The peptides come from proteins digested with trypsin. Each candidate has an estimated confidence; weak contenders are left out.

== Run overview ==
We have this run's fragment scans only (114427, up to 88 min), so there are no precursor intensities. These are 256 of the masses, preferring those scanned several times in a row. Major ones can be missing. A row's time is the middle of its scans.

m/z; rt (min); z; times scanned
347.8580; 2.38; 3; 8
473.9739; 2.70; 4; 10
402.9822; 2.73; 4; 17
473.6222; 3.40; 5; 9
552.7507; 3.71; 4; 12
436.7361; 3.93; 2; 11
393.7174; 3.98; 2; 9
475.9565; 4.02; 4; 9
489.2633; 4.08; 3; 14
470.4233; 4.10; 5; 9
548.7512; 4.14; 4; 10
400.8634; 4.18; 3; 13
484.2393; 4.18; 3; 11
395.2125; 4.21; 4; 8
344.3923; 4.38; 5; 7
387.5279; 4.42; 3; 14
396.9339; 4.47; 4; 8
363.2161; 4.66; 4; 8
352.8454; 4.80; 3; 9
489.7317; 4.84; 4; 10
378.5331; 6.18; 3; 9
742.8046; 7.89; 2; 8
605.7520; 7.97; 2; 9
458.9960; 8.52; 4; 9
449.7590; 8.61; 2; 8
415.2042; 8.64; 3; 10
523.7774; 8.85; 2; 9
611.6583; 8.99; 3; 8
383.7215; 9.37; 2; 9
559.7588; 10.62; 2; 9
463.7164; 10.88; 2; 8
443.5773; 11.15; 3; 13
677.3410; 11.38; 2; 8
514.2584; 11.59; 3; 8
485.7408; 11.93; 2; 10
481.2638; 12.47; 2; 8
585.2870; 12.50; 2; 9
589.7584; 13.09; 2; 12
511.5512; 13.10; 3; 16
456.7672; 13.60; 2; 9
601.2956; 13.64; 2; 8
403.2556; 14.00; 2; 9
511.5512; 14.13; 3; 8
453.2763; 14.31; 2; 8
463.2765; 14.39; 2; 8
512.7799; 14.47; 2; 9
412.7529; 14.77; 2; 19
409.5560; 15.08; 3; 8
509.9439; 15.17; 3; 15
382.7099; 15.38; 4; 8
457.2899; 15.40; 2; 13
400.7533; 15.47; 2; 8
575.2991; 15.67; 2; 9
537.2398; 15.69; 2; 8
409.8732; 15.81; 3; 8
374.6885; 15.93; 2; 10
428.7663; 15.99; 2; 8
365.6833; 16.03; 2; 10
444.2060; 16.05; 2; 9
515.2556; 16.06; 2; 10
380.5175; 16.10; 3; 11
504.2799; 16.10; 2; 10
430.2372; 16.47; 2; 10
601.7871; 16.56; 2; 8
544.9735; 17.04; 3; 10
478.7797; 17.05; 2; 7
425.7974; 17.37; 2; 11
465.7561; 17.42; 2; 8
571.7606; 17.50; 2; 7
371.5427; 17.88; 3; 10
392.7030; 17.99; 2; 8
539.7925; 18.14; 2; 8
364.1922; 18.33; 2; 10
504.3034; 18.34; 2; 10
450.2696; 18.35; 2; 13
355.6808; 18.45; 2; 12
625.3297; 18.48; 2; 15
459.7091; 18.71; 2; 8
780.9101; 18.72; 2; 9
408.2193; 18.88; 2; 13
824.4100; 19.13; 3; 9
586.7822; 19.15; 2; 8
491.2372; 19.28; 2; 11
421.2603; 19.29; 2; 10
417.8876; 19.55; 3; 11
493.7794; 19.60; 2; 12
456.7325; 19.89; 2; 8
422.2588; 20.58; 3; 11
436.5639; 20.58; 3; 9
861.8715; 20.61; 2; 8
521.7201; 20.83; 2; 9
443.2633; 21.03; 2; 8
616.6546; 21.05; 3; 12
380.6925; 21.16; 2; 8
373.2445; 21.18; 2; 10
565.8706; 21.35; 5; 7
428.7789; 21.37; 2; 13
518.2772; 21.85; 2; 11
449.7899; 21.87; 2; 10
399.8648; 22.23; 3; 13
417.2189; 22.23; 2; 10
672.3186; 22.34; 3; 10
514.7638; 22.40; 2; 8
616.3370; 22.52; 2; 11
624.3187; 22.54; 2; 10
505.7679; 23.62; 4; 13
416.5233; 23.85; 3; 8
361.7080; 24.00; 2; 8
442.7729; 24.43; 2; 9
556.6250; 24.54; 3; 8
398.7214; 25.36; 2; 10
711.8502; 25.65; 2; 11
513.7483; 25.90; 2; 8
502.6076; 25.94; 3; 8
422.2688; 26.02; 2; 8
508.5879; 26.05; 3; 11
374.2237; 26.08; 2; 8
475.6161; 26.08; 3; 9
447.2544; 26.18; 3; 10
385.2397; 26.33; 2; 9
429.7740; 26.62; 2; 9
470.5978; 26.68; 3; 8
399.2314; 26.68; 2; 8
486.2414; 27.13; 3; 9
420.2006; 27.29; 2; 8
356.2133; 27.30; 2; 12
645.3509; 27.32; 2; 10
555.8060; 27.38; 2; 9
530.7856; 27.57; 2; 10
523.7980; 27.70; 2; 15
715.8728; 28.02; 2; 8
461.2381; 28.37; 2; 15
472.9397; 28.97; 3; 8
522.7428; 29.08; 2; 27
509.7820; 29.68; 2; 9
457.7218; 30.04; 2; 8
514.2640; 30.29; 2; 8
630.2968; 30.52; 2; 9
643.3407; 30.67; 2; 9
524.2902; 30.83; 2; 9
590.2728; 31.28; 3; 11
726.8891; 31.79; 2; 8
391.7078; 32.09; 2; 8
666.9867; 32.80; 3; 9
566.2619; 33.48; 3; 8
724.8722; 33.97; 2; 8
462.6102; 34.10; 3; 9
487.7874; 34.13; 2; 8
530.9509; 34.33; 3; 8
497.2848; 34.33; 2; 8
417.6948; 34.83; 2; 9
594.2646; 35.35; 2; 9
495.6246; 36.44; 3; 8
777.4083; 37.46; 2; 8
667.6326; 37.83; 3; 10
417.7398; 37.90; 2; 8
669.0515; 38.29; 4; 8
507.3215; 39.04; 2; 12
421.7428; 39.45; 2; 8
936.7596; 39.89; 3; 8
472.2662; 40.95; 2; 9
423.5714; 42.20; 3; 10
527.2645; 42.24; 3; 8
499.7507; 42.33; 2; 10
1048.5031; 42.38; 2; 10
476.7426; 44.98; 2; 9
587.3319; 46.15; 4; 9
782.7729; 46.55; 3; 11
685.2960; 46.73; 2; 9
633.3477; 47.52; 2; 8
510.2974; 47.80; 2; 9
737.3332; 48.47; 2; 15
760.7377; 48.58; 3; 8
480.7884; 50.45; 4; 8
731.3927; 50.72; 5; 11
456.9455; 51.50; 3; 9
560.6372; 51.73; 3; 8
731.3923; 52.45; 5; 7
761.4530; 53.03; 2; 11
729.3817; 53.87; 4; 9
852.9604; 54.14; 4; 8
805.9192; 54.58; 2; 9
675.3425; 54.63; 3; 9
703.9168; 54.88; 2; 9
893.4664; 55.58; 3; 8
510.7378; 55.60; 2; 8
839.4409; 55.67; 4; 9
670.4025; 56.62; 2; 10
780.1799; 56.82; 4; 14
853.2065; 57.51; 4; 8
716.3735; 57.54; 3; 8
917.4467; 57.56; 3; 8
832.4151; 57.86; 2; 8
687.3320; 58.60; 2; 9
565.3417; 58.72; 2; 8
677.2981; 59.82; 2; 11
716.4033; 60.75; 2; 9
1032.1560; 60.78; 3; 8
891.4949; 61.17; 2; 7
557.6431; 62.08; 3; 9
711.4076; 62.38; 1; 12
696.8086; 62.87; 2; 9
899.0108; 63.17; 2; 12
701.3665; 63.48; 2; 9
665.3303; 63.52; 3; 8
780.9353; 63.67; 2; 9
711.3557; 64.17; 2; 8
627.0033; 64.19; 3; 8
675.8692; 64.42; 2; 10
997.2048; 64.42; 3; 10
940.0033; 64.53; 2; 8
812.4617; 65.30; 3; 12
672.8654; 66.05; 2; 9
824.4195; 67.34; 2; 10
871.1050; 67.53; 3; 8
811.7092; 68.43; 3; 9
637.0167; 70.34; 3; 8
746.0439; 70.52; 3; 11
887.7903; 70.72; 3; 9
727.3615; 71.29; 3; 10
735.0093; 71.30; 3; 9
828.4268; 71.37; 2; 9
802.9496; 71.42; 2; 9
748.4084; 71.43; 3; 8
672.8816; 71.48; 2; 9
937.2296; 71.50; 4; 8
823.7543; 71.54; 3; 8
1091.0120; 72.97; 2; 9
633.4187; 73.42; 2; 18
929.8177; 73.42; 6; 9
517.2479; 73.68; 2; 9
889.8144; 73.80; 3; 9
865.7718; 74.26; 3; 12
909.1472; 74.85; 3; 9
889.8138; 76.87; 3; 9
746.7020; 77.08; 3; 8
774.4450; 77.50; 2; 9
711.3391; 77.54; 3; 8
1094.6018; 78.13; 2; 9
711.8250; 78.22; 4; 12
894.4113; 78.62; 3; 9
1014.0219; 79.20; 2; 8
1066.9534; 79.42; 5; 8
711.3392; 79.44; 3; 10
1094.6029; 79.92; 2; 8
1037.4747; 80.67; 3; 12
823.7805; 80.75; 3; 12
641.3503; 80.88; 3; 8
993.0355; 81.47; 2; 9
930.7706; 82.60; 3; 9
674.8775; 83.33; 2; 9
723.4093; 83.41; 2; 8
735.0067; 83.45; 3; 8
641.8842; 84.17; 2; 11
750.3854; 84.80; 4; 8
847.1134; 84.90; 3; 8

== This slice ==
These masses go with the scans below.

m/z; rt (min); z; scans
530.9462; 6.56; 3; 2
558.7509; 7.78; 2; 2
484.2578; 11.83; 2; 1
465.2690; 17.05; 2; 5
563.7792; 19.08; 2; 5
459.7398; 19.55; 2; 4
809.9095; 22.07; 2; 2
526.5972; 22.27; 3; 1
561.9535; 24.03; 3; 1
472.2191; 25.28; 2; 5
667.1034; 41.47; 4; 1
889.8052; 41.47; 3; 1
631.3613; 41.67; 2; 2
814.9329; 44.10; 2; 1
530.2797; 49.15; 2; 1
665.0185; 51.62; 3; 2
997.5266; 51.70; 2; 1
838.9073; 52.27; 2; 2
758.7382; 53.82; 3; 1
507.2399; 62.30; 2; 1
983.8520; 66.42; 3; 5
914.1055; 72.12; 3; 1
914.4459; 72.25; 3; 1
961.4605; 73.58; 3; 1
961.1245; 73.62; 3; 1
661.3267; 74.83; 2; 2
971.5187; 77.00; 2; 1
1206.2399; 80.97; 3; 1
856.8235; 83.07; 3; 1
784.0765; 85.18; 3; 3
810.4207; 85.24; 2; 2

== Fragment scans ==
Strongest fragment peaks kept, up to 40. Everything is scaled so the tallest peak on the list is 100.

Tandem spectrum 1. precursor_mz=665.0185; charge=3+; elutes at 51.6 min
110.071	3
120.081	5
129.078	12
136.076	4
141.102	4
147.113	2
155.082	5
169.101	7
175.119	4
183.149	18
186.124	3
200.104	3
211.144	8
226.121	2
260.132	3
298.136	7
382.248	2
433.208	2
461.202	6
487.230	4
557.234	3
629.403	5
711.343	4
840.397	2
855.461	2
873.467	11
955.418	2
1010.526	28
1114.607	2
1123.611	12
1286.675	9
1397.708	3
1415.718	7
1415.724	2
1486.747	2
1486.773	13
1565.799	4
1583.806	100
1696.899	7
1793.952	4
Candidates:
1. AGAPLPAEYLHEDVELLR (near certain, 99%)
What each peak is:
- y(1)+ +R, 175.119
- y(5)+, 629.403
- y(7)+ +ED, 873.467
- y(8)+ +H, 1010.526
- y(9)+ +L, 1123.611
- y(10)+ +Y, 1286.675
- y(11)+ +E, 1415.718
- y(12)+ +A, 1486.747
- y(13)+ +P, 1583.806
- y(14)+ +L, 1696.899
- y(15)+ +P, 1793.952
- b(3)+ +AGA, 200.104
- y(7)-H2O+, 855.461
- y(11)-H2O+, 1397.708
- y(13)-H2O+, 1565.799
- internal PL-CO, 183.149
- internal PL, 211.144
- internal GAP, 226.121
- internal PAEY, 461.202
- internal PAEYLH, 711.343
- immonium H, 110.071
- immonium Y, 136.076

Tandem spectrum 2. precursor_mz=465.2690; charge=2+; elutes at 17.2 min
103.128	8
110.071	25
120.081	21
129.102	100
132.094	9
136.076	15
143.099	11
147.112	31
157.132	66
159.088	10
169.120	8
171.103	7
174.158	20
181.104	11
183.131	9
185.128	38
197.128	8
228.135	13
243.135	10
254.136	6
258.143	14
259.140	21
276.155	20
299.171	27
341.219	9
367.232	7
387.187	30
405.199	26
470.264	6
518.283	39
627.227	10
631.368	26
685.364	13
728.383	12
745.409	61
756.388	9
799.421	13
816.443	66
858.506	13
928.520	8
Candidates:
1. LANLIEEK (near certain, 99%)
What each peak is:
- y(1)+ +K, 147.112
- y(2)+ +E, 276.155
- y(3)+ +E, 405.199
- y(4)+ +I, 518.283
- y(5)+ +L, 631.368
- y(6)+ +N, 745.409
- y(7)+ +A, 816.443
- b(2)+ +LA, 185.128
- b(3)+ +N, 299.171
- y(1)-H2O+, 129.102
- y(2)-H2O+, 258.143
- y(3)-H2O+, 387.187
- y(6)-NH3+, 728.383
- y(7)-NH3+, 799.421
- a(2)+, 157.132
- internal NL, 228.135
- internal IE, 243.135
- internal NLI, 341.219
- internal NLIE, 470.264

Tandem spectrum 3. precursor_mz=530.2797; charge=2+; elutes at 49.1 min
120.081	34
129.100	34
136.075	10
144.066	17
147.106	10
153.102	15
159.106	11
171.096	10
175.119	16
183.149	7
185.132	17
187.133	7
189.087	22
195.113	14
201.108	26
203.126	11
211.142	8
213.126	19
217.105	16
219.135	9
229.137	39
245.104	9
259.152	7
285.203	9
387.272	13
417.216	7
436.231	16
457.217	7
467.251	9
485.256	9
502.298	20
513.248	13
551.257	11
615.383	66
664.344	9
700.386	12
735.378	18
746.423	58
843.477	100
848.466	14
Candidates:
1. DTPMLDVLR (near certain, 99%)
What each peak is:
- y(1)+ +R, 175.119
- y(3)+ +VL, 387.272
- y(4)+ +D, 502.298
- y(5)+ +L, 615.383
- y(6)+ +M, 746.423
- y(7)+ +P, 843.477
- a(2)+, 189.087

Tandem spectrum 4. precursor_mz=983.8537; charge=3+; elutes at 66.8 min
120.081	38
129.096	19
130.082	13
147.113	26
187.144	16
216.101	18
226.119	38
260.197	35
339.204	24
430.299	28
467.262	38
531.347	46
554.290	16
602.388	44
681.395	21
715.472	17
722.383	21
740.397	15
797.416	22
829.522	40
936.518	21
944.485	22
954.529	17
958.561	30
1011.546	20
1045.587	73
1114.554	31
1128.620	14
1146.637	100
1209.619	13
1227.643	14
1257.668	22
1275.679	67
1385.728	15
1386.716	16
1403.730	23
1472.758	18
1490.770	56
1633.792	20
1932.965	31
Candidates:
1. LTPQLQSSVGFSTLSQETSENLATGILK (near certain, 99%)
What each peak is:
- y(1)+ +K, 147.113
- y(2)+ +L, 260.197
- y(3)++ +I, 187.144
- y(4)+ +G, 430.299
- y(5)+ +T, 531.347
- y(6)+ +A, 602.388
- y(7)+ +L, 715.472
- y(8)+ +N, 829.522
- y(9)+ +E, 958.561
- y(10)+ +S, 1045.587
- y(11)+ +T, 1146.637
- y(12)+ +E, 1275.679
- y(13)+ +Q, 1403.730
- y(14)+ +S, 1490.770
- b(6)+, 681.395
- b(9)+ +SSV, 954.529
- b(10)+ +G, 1011.546
- y(11)-H2O+, 1128.620
- y(12)-H2O+, 1257.668
- y(13)-H2O+, 1385.728
- y(13)-NH3+, 1386.716
- y(14)-H2O+, 1472.758
- b(9)-H2O+, 936.518
- b(12)-H2O+, 1227.643
- internal PQ, 226.119
- internal PQL, 339.204
- internal PQLQ, 467.262
- internal PQLQS, 554.290
- immonium F, 120.081

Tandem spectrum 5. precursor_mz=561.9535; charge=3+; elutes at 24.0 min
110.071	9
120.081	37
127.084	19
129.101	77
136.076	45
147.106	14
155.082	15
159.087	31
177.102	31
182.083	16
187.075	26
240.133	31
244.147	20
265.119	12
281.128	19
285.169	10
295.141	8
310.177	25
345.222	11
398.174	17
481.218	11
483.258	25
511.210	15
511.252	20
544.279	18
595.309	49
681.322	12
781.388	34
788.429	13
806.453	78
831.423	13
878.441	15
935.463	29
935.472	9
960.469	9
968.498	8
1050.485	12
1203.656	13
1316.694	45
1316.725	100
Candidates: none found

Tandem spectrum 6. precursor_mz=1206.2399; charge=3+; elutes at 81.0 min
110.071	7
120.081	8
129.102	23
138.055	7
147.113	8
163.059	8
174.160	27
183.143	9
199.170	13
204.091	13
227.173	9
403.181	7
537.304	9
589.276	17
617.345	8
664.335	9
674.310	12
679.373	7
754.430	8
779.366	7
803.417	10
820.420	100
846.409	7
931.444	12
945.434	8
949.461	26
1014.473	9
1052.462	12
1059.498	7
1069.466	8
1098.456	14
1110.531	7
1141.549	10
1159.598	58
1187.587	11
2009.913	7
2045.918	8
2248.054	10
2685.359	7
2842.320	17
Candidates: not identified

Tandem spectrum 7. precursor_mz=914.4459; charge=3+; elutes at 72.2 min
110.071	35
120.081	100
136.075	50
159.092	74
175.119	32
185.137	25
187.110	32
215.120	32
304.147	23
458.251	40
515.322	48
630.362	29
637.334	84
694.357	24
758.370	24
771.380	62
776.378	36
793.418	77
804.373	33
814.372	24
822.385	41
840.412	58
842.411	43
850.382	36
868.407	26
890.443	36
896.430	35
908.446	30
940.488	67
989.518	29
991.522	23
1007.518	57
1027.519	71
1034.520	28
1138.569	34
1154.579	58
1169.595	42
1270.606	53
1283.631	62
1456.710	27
Candidates:
1. HLSGELPSSVFEWDQSFYDGLVAR via the M+2 peak (near certain, 99%)
What each peak is:
- y(1)+ +R, 175.119
- y(5)+, 515.322
- y(6)+ +D, 630.362
- y(7)+ +Y, 793.418
- y(8)+ +F, 940.488
- y(9)+ +S, 1027.519
- y(11)+ +DQ, 1270.606
- y(12)+ +W, 1456.710
- b(6)+, 637.334
- b(9)+ +PSS, 908.446
- b(10)+ +V, 1007.518
- b(11)+ +F, 1154.579
- b(12)+ +E, 1283.631
- y(10)-NH3+, 1138.569
- b(9)-H2O+, 890.443
- b(10)-H2O+, 989.518
- internal SV, 187.110
- immonium H, 110.071
- immonium F, 120.081
- immonium Y, 136.075
- immonium W, 159.092

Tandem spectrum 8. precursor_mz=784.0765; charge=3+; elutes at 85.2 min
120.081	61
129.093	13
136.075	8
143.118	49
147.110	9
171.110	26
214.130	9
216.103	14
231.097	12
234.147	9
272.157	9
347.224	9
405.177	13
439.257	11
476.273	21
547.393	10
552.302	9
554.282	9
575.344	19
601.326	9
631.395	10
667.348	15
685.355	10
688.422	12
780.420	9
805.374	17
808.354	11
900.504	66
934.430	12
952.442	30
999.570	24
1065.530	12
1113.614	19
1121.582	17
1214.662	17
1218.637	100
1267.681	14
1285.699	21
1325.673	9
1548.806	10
Candidates:
1. AVTEFEQFIATNVDPLVELSK (near certain, 99%)
What each peak is:
- y(2)+ +SK, 234.147
- y(3)+ +L, 347.224
- y(4)+ +E, 476.273
- y(5)+ +V, 575.344
- y(6)+ +L, 688.422
- y(8)+ +DP, 900.504
- y(9)+ +V, 999.570
- y(10)+ +N, 1113.614
- y(11)+ +T, 1214.662
- y(12)+ +A, 1285.699
- b(2)+ +AV, 171.110
- b(3)+ +T, 272.157
- b(7)+, 805.374
- b(8)+ +F, 952.442
- b(9)+ +I, 1065.530
- y(12)-H2O+, 1267.681
- b(8)-H2O+, 934.430
- a(2)+, 143.118
- internal TE, 231.097
- internal FEQ, 405.177
- internal PLVE, 439.257
- immonium F, 120.081

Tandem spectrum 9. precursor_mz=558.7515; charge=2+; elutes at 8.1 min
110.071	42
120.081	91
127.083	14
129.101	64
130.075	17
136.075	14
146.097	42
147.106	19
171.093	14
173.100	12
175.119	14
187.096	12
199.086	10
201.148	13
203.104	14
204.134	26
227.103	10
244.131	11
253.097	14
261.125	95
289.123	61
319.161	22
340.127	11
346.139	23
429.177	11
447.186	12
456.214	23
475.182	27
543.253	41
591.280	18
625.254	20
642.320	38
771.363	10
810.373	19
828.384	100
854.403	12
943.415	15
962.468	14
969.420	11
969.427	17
Candidates:
1. (+26)-FDGEVSHDGK (very likely, 85%)
What each peak is:
- y(2)+ +GK, 204.134
- y(3)+ +D, 319.161
- y(5)+ +SH, 543.253
- y(6)+ +V, 642.320
- y(7)+ +E, 771.363
- y(8)+ +G, 828.384
- y(9)+ +D, 943.415
- b(3)+ +(+26)-FDG, 346.139
- b(4)+ +E, 475.182
- y(1)-H2O+, 129.101
- y(8)-H2O+, 810.373
- a(1)+, 146.097
- a(2)+, 261.125
- a(4)+, 447.186
- internal SHD, 340.127
- immonium H, 110.071
- immonium F, 120.081

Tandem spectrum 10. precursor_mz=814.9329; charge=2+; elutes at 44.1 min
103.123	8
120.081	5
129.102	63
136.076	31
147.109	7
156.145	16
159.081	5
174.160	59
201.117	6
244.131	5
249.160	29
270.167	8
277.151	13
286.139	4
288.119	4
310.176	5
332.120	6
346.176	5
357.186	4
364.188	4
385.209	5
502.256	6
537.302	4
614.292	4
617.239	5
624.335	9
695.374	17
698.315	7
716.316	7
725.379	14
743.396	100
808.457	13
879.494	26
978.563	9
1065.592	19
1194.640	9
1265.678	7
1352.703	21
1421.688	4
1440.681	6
Candidates:
1. YLSAESVAIASNIYK (near certain, 99%)
What each peak is:
- y(2)+ +YK, 310.176
- y(4)+ +NI, 537.302
- y(5)+ +S, 624.335
- y(6)+ +A, 695.374
- y(7)+ +I, 808.457
- y(8)+ +A, 879.494
- y(9)+ +V, 978.563
- y(10)+ +S, 1065.592
- y(11)+ +E, 1194.640
- y(12)+ +A, 1265.678
- y(13)+ +S, 1352.703
- b(2)+ +YL, 277.151
- b(3)+ +S, 364.188
- y(1)-H2O+, 129.102
- b(3)-H2O+, 346.176
- a(2)+, 249.160
- internal SAE, 288.119
- immonium Y, 136.076

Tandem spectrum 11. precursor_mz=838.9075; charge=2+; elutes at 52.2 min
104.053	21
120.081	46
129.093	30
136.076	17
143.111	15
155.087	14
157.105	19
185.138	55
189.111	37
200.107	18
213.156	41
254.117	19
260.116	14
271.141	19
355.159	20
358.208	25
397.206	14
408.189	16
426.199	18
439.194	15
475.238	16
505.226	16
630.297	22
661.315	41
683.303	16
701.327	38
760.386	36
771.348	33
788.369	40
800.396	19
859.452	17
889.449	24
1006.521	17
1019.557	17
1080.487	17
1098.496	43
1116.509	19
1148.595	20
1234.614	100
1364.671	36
Candidates:
1. GAAAANFNAPGSSLMGAVA (toss-up, 60%)
What each peak is:
- y(10)+, 889.449
- b(4)+, 271.141
- b(9)+, 788.369
- b(13)+, 1116.509
- b(6)-NH3+, 439.194
- b(9)-NH3+, 771.348
- b(13)-H2O+, 1098.496
- immonium M, 104.053
- immonium F, 120.081

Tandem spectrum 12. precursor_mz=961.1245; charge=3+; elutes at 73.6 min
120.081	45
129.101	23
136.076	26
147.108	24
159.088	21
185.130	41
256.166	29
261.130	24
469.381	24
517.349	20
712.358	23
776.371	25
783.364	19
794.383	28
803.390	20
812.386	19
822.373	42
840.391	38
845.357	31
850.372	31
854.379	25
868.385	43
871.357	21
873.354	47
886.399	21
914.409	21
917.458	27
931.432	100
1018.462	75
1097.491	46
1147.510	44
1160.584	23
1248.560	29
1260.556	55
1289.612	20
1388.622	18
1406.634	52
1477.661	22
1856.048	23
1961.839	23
Candidates:
1. AIALGASTVMMGGMLAGTTESPGEYFYR (very likely, 90%)
What each peak is:
- y(7)+, 931.432
- y(8)+ +S, 1018.462
- y(9)+ +E, 1147.510
- y(10)+ +T, 1248.560
- y(12)+ +GT, 1406.634
- y(13)+ +A, 1477.661
- b(2)+ +AI, 185.130
- b(3)+ +A, 256.166
- b(13)+, 1160.584
- y(7)-NH3+, 914.409
- y(12)-H2O+, 1388.622
- immonium F, 120.081
- immonium Y, 136.076

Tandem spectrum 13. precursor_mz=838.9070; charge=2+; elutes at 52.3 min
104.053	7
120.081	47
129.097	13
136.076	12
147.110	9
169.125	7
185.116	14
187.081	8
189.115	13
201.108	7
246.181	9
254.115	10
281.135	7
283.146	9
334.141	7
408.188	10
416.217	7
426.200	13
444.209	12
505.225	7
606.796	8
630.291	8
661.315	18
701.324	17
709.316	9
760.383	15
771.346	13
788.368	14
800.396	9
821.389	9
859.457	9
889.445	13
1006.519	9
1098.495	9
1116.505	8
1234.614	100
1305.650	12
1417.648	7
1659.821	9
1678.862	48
Candidates:
1. GAAAANFNAPGSSLMGAVA (toss-up, 60%)
What each peak is:
- y(10)+, 889.445
- b(9)+, 788.368
- b(13)+, 1116.505
- b(16)+ +LMG, 1417.648
- b(9)-NH3+, 771.346
- b(13)-H2O+, 1098.495
- immonium M, 104.053
- immonium F, 120.081

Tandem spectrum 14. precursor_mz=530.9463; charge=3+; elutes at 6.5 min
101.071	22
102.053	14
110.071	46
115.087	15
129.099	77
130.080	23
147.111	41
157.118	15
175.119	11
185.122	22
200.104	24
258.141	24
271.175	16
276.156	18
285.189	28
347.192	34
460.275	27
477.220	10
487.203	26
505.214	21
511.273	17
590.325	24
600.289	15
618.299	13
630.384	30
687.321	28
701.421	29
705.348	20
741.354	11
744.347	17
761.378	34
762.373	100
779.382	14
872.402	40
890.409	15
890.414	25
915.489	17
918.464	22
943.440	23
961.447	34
Candidates:
1. ETHHISGQAVALAEK (near certain, 99%)
What each peak is:
- y(1)+ +K, 147.111
- y(2)+ +E, 276.156
- y(3)+ +A, 347.192
- y(4)+ +L, 460.275
- y(6)+ +VA, 630.384
- y(7)+ +A, 701.421
- b(4)+, 505.214
- b(5)+ +I, 618.299
- b(8)+ +SGQ, 890.409
- b(9)+ +A, 961.447
- y(2)-H2O+, 258.141
- b(4)-H2O+, 487.203
- b(5)-H2O+, 600.289
- b(6)-H2O+, 687.321
- b(7)-H2O+, 744.347
- b(8)-H2O+, 872.402
- b(9)-H2O+, 943.440
- a(4)+, 477.220
- internal QA, 200.104
- immonium Q, 101.071
- immonium H, 110.071

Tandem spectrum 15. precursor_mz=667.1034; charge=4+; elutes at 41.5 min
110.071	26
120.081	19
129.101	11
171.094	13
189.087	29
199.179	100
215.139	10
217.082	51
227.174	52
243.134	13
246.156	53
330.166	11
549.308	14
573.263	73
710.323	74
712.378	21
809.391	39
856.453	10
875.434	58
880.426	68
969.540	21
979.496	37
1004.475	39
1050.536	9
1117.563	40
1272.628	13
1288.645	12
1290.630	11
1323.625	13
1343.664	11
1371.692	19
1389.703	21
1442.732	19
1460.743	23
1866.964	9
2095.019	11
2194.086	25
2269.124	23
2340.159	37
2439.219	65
Candidates:
1. LIVATTRPETIFGDTAVAVHPDDAR (very likely, 90%)
What each peak is:
- y(2)+ +AR, 246.156
- y(5)+ +PDD, 573.263
- y(6)+ +H, 710.323
- y(7)+ +V, 809.391
- y(8)+ +A, 880.426
- y(9)+ +V, 979.496
- y(10)+ +A, 1050.536
- y(13)+ +GDT, 1323.625
- y(21)+, 2269.124
- y(22)+ +A, 2340.159
- y(23)+ +V, 2439.219
- b(2)+ +LI, 227.174
- b(19)-H2O++, 969.540
- a(2)+, 199.179
- internal DT-CO, 189.087
- internal TI, 215.139
- internal DT, 217.082
- immonium H, 110.071
- immonium F, 120.081

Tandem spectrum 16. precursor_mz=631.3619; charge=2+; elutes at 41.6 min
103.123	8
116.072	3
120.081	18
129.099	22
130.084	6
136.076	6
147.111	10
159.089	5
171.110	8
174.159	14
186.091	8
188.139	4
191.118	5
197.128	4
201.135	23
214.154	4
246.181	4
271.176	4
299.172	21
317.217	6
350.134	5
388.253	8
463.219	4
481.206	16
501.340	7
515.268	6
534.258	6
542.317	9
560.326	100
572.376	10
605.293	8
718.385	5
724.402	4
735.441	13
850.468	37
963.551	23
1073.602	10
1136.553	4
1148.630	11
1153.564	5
Candidates:
1. LGQIDYALAAVK (near certain, 99%)
What each peak is:
- y(1)+ +K, 147.111
- y(2)+ +V, 246.181
- y(3)+ +A, 317.217
- y(4)+ +A, 388.253
- y(5)+ +L, 501.340
- y(6)+ +A, 572.376
- y(7)+ +Y, 735.441
- y(8)+ +D, 850.468
- y(9)+ +I, 963.551
- y(11)+ +GQ, 1148.630
- b(3)+ +LGQ, 299.172
- y(1)-NH3+, 130.084
- y(10)-H2O+, 1073.602
- a(3)+, 271.176
- internal DYA, 350.134
- internal IDYA, 463.219
- immonium Y, 136.076

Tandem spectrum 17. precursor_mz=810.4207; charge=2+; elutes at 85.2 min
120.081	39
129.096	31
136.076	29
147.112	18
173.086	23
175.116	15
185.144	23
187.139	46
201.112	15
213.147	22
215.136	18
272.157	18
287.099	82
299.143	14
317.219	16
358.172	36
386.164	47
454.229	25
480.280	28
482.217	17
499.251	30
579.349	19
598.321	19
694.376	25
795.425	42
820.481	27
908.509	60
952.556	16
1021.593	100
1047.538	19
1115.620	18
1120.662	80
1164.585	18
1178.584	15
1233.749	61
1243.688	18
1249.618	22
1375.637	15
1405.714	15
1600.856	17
Candidates:
1. TIGVAMLDIVEEMAK (very likely, 90%)
What each peak is:
- y(1)+ +K, 147.112
- y(9)+, 1047.538
- y(10)+ +M, 1178.584
- y(11)+ +A, 1249.618
- y(13)+ +GV, 1405.714
- b(2)+ +TI, 215.136
- b(3)+ +G, 272.157
Probable second peptide in the scan: DGNVLVILTDVYGIK (2+), giving b(3)+ 287.099, y(3)+ 317.219, b(4)+ 386.164, y(4)+ 480.280, b(5)+ 499.251, y(5)+ 579.349, b(6)+ 598.321, y(6)+ 694.376, y(7)+ 795.425, y(8)+ 908.509, y(9)+ 1021.593, y(10)+ 1120.662, y(11)+ 1233.749

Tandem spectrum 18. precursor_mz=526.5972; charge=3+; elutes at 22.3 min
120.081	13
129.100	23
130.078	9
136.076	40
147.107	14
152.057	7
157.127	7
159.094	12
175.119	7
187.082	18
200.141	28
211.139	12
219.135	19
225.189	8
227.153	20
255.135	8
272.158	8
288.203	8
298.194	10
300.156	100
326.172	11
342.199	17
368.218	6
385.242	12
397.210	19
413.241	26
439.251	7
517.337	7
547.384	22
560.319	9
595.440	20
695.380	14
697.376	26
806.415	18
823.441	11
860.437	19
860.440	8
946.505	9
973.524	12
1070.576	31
Candidates:
1. EDVYPLYHNASLR via the M+1 peak (near certain, 99%)
What each peak is:
- y(1)+ +R, 175.119
- y(2)+ +L, 288.203
- y(5)+ +NAS, 560.319
- y(6)+ +H, 697.376
- y(7)+ +Y, 860.437
- y(8)+ +L, 973.524
- y(9)+ +P, 1070.576
- immonium Y, 136.076

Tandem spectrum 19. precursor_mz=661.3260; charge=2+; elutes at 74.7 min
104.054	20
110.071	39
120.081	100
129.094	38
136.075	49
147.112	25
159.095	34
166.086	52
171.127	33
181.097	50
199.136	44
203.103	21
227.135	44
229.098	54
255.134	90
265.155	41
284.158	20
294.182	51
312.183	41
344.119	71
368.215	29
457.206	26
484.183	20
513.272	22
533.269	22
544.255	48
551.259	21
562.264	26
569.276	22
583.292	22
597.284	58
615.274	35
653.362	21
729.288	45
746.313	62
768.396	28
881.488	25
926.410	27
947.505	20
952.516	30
Candidates:
1. NNDISAMPTLVF (near certain, 99%)
What each peak is:
- y(1)+ +F, 166.086
- y(2)+ +V, 265.155
- b(3)+ +NND, 344.119
- b(4)+ +I, 457.206
- b(6)+ +SA, 615.274
- b(7)+ +M, 746.313
- b(7)-NH3+, 729.288
- b(9)-H2O+, 926.410
- immonium M, 104.054
- immonium F, 120.081

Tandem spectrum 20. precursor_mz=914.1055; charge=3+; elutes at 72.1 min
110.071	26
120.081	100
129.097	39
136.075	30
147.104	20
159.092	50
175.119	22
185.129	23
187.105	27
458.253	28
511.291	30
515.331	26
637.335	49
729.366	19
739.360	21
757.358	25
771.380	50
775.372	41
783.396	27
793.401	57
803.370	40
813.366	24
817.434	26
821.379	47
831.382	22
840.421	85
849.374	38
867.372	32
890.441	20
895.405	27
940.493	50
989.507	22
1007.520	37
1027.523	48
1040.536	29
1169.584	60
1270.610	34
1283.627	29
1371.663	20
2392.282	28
Candidates:
1. HLSGELPSSVFEWDQSFYDGLVAR via the M+1 peak (very likely, 90%)
What each peak is:
- y(1)+ +R, 175.119
- y(5)+, 515.331
- y(8)+ +FYD, 940.493
- y(9)+ +S, 1027.523
- y(11)+ +DQ, 1270.610
- b(6)+, 637.335
- b(10)+, 1007.520
- b(12)+ +FE, 1283.627
- b(9)-H2O+, 890.441
- b(10)-H2O+, 989.507
- immonium H, 110.071
- immonium F, 120.081
- immonium Y, 136.075
- immonium W, 159.092

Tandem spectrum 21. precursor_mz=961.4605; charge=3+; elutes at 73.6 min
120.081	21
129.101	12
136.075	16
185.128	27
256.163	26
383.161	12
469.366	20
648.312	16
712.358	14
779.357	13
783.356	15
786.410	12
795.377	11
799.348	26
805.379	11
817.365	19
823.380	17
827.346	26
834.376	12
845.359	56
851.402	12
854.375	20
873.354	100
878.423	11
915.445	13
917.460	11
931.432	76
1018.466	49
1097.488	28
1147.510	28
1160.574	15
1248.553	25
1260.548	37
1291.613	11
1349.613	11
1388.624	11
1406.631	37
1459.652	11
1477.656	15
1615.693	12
Candidates:
1. AIALGASTVMMGGMLAGTTESPGEYFYR via the M+1 peak (very likely, 90%)
What each peak is:
- y(4)+, 648.312
- y(6)+ +GE, 834.376
- y(7)+ +P, 931.432
- y(8)+ +S, 1018.466
- y(9)+ +E, 1147.510
- y(10)+ +T, 1248.553
- y(11)+ +T, 1349.613
- y(12)+ +G, 1406.631
- y(13)+ +A, 1477.656
- b(2)+ +AI, 185.128
- b(3)+ +A, 256.163
- b(13)+, 1160.574
- b(14)+ +M, 1291.613
- y(6)-NH3+, 817.365
- y(12)-H2O+, 1388.624
- y(13)-H2O+, 1459.652
- immonium F, 120.081
- immonium Y, 136.075

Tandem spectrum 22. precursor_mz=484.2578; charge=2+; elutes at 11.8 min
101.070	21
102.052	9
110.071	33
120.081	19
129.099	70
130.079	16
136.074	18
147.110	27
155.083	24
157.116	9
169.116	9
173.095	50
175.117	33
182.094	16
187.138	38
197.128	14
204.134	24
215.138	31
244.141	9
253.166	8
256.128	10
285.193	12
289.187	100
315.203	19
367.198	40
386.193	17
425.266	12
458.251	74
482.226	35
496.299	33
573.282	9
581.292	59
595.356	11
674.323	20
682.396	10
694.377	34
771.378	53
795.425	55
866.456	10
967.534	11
Candidates:
1. TATLVDYGK (near certain, 99%)
What each peak is:
- y(2)+ +GK, 204.134
- y(3)+ +Y, 367.198
- y(4)+ +D, 482.226
- y(5)+ +V, 581.292
- y(6)+ +L, 694.377
- y(7)+ +T, 795.425
- y(8)+ +A, 866.456
- b(2)+ +TA, 173.095
- b(2)-H2O+, 155.083
- b(3)-H2O+, 256.128
- immonium Y, 136.074

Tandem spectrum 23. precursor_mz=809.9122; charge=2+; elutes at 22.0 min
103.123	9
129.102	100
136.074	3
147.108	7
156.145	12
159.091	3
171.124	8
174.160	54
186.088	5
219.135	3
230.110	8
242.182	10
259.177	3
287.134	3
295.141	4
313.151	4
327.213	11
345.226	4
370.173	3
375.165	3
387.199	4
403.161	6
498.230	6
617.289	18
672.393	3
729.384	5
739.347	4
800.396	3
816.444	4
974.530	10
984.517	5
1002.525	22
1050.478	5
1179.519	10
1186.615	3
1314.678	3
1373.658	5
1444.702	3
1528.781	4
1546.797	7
Candidates:
1. KVTITESGWPSQGQT (very likely, 90%)
What each peak is:
- y(6)+, 617.289
- b(6)+, 672.393
- b(8)+ +SG, 816.444
- b(9)+ +W, 1002.525
- b(11)+ +PS, 1186.615
- b(12)+ +Q, 1314.678
- y(3)-H2O+, 287.134
- b(9)-H2O+, 984.517
- a(9)+, 974.530
- immonium W, 159.091

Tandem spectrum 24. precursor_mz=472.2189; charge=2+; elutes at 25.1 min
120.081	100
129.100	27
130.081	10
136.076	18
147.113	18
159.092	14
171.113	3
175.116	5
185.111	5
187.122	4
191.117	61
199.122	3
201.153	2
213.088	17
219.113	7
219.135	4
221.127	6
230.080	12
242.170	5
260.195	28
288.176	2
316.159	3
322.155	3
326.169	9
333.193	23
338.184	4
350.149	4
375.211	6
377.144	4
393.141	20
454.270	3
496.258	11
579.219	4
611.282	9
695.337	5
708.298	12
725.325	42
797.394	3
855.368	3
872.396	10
Candidates: no peptide assigned

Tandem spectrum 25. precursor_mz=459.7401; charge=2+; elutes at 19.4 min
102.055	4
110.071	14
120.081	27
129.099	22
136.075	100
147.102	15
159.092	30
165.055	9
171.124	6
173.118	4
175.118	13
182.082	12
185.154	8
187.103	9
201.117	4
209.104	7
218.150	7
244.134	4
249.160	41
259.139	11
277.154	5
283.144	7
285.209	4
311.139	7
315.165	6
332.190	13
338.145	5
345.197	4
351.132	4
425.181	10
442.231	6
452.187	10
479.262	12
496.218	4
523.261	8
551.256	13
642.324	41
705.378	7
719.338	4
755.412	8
Candidates:
1. YIYFNAK (near certain, 99%)
What each peak is:
- y(2)+ +AK, 218.150
- y(3)+ +N, 332.190
- y(4)+ +F, 479.262
- y(5)+ +Y, 642.324
- y(6)+ +I, 755.412
- b(2)+ +YI, 277.154
- y(3)-NH3+, 315.165
- a(2)+, 249.160
- internal YF-CO, 283.144
- internal YF, 311.139
- internal YFN, 425.181
- internal YFNA, 496.218
- immonium F, 120.081
- immonium Y, 136.075

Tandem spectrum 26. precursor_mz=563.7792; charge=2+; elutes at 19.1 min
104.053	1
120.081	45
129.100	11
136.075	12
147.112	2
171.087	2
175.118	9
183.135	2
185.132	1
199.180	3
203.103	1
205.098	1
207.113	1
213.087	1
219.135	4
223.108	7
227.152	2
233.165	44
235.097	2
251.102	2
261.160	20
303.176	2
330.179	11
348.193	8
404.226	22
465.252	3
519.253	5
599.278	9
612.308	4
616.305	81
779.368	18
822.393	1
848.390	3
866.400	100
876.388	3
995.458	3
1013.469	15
Candidates:
1. LFSYPDTQR (near certain, 99%)
What each peak is:
- y(1)+ +R, 175.118
- y(2)+ +Q, 303.176
- y(3)+ +T, 404.226
- y(4)+ +D, 519.253
- y(5)+ +P, 616.305
- y(6)+ +Y, 779.368
- y(7)+ +S, 866.400
- y(8)+ +F, 1013.469
- b(2)+ +LF, 261.160
- b(3)+ +S, 348.193
- y(5)-NH3+, 599.278
- y(7)-H2O+, 848.390
- y(8)-H2O+, 995.458
- b(3)-H2O+, 330.179
- a(2)+, 233.165
- internal PD, 213.087
- internal SY-CO, 223.108
- internal SY, 251.102
- immonium F, 120.081
- immonium Y, 136.075

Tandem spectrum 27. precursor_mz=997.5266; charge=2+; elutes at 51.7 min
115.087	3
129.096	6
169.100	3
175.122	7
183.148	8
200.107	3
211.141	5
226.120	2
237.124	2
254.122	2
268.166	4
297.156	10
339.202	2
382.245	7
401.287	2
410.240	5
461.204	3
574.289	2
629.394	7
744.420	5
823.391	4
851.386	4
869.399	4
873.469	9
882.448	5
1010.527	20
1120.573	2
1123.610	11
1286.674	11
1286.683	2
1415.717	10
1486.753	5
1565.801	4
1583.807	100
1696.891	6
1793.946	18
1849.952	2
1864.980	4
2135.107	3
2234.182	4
Candidates:
1. AGAPLPAEYLHEDVELLR via the M+1 peak (near certain, 99%)
What each peak is:
- y(1)+ +R, 175.122
- y(3)+ +LL, 401.287
- y(5)+ +VE, 629.394
- y(6)+ +D, 744.420
- y(7)+ +E, 873.469
- y(8)+ +H, 1010.527
- y(9)+ +L, 1123.610
- y(10)+ +Y, 1286.674
- y(11)+ +E, 1415.717
- y(12)+ +A, 1486.753
- y(13)+ +P, 1583.807
- y(14)+ +L, 1696.891
- y(15)+ +P, 1793.946
- y(16)+ +A, 1864.980
- b(4)+, 297.156
- b(5)+ +L, 410.240
- b(11)+, 1120.573
- y(13)-H2O+, 1565.801
- a(5)+, 382.245
- internal GAP, 226.120
- internal GAPL, 339.202
- internal PAEY, 461.204
- internal PAEYL, 574.289

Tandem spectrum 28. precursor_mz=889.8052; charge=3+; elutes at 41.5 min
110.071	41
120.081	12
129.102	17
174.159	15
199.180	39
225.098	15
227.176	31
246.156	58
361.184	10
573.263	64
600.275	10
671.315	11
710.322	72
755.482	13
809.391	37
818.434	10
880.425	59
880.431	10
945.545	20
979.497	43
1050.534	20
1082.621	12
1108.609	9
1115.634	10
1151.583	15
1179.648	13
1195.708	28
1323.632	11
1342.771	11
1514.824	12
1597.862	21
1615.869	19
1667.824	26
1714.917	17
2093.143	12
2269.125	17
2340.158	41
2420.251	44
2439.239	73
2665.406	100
Candidates:
1. LIVATTRPETIFGDTAVAVHPDDAR via the M+2 peak (near certain, 99%)
What each peak is:
- y(2)+ +AR, 246.156
- y(3)+ +D, 361.184
- y(5)+ +PD, 573.263
- y(6)+ +H, 710.322
- y(7)+ +V, 809.391
- y(8)+ +A, 880.425
- y(9)+ +V, 979.497
- y(10)+ +A, 1050.534
- y(11)+ +T, 1151.583
- y(13)+ +GD, 1323.632
- y(21)+, 2269.125
- y(22)+ +A, 2340.158
- y(23)+ +V, 2439.239
- b(2)+ +LI, 227.176
- b(7)+, 755.482
- b(10)+ +PET, 1082.621
- b(11)+ +I, 1195.708
- b(12)+ +F, 1342.771
- b(14)+ +GD, 1514.824
- b(15)+ +T, 1615.869
- b(20)+, 2093.143
- b(23)+ +PDD, 2420.251
- b(15)-H2O+, 1597.862
- a(2)+, 199.180
- prec+, 2665.406
- immonium H, 110.071
- immonium F, 120.081

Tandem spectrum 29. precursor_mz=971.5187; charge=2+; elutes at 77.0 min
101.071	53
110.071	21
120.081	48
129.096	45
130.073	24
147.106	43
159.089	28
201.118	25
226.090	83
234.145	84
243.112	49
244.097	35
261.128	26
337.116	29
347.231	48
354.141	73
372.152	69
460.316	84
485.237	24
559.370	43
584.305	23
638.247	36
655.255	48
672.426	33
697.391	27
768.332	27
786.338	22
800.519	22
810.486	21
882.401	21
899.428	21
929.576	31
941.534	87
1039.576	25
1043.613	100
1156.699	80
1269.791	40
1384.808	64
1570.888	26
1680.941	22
Candidates:
1. ENQWDLLNEQLVLLSK (near certain, 99%)
What each peak is:
- y(2)+ +SK, 234.145
- y(3)+ +L, 347.231
- y(4)+ +L, 460.316
- y(7)+ +QLV, 800.519
- y(8)+ +E, 929.576
- y(9)+ +N, 1043.613
- y(10)+ +L, 1156.699
- y(11)+ +L, 1269.791
- y(12)+ +D, 1384.808
- y(13)+ +W, 1570.888
- b(2)+ +EN, 244.097
- b(3)+ +Q, 372.152
- b(6)+ +WDL, 786.338
- b(7)+ +L, 899.428
- y(14)-H2O+, 1680.941
- b(3)-H2O+, 354.141
- b(5)-H2O+, 655.255
- b(6)-H2O+, 768.332
- b(7)-NH3+, 882.401
- internal NQ, 243.112
- internal LNEQ, 485.237
- immonium Q, 101.071

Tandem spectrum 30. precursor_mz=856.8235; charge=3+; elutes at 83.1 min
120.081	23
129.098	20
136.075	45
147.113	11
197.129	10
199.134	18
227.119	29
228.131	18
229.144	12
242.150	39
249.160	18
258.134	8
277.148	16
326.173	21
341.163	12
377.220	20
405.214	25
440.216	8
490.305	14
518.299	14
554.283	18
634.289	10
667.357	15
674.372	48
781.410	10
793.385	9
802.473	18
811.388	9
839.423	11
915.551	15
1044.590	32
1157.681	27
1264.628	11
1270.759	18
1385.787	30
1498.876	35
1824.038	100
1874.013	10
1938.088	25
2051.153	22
Candidates:
1. AGLYILNPEVIDLIELKPTSIEK (near certain, 99%)
What each peak is:
- y(1)+ +K, 147.113
- y(6)+, 674.372
- y(7)+ +K, 802.473
- y(8)+ +L, 915.551
- y(9)+ +E, 1044.590
- y(10)+ +I, 1157.681
- y(11)+ +L, 1270.759
- y(12)+ +D, 1385.787
- y(13)+ +I, 1498.876
- y(16)+ +PEV, 1824.038
- y(17)+ +N, 1938.088
- y(18)+ +L, 2051.153
- b(3)+ +AGL, 242.150
- b(4)+ +Y, 405.214
- b(5)+ +I, 518.299
- a(4)+, 377.220
- a(5)+, 490.305
- internal PEV, 326.173
- internal NPEV, 440.216
- internal PEVID, 554.283
- immonium Y, 136.075

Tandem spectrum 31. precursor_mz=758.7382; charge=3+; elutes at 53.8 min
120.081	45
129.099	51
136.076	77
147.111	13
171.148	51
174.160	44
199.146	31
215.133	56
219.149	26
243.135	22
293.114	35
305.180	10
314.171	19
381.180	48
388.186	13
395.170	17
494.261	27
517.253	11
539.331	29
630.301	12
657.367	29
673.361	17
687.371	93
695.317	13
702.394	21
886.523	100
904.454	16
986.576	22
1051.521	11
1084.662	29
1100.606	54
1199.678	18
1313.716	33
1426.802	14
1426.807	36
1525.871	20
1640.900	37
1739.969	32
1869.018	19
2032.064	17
Candidates:
1. ELYEVDVLNVNTLVRPN(deam)GTK (very likely, 95%)
What each peak is:
- y(1)+ +K, 147.111
- y(3)+ +GT, 305.180
- y(5)+ +PN(deam), 517.253
- y(6)+ +R, 673.361
- y(9)+ +TLV, 986.576
- y(10)+ +N, 1100.606
- y(11)+ +V, 1199.678
- y(12)+ +N, 1313.716
- y(12)++, 657.367
- y(13)+ +L, 1426.802
- y(14)+ +V, 1525.871
- y(15)+ +D, 1640.900
- y(16)+ +V, 1739.969
- y(17)+ +E, 1869.018
- y(18)+ +Y, 2032.064
- b(2)+ +EL, 243.135
- b(3)-H2O+, 388.186
- internal VDV, 314.171
- immonium Y, 136.076

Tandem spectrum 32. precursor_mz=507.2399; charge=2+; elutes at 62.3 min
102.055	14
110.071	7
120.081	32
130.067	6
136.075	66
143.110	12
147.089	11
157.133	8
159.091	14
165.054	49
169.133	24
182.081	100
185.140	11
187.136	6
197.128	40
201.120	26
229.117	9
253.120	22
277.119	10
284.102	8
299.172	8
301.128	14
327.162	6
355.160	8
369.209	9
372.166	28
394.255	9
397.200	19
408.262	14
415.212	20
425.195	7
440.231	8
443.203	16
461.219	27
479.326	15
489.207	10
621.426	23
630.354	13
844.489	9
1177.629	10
Candidates:
1. WNALFEAY (very likely, 95%)
What each peak is:
- y(1)+ +Y, 182.081
- y(2)+ +A, 253.120
- b(2)+ +WN, 301.128
- b(3)+ +A, 372.166
- b(2)-NH3+, 284.102
- internal NAL, 299.172
- immonium E, 102.055
- immonium F, 120.081
- immonium Y, 136.075
- immonium W, 159.091

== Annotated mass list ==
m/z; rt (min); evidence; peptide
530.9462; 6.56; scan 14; ETHHISGQAVALAEK
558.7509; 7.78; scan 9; (+26)-FDGEVSHDGK
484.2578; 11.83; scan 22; TATLVDYGK
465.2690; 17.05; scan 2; LANLIEEK
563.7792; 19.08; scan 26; LFSYPDTQR
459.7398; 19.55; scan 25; YIYFNAK
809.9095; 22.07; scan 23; KVTITESGWPSQGQT
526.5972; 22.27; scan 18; EDVYPLYHNASLR via the M+1 peak
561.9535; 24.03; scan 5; unassigned
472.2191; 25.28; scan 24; unassigned
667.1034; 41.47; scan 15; LIVATTRPETIFGDTAVAVHPDDAR
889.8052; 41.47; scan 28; LIVATTRPETIFGDTAVAVHPDDAR via the M+2 peak
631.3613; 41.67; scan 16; LGQIDYALAAVK
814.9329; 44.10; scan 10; YLSAESVAIASNIYK
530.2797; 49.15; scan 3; DTPMLDVLR
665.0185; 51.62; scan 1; AGAPLPAEYLHEDVELLR
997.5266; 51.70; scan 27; AGAPLPAEYLHEDVELLR via the M+1 peak
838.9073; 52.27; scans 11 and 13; GAAAANFNAPGSSLMGAVA (uncertain)
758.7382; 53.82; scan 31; ELYEVDVLNVNTLVRPN(deam)GTK
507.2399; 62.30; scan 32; WNALFEAY
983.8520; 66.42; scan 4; LTPQLQSSVGFSTLSQETSENLATGILK
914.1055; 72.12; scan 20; HLSGELPSSVFEWDQSFYDGLVAR via the M+1 peak
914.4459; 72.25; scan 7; HLSGELPSSVFEWDQSFYDGLVAR via the M+2 peak
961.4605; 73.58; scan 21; AIALGASTVMMGGMLAGTTESPGEYFYR via the M+1 peak
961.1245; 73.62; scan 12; AIALGASTVMMGGMLAGTTESPGEYFYR
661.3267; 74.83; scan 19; NNDISAMPTLVF
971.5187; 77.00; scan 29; ENQWDLLNEQLVLLSK
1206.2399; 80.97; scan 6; unassigned
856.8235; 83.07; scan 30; AGLYILNPEVIDLIELKPTSIEK
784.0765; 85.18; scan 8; AVTEFEQFIATNVDPLVELSK
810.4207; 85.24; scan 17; TIGVAMLDIVEEMAK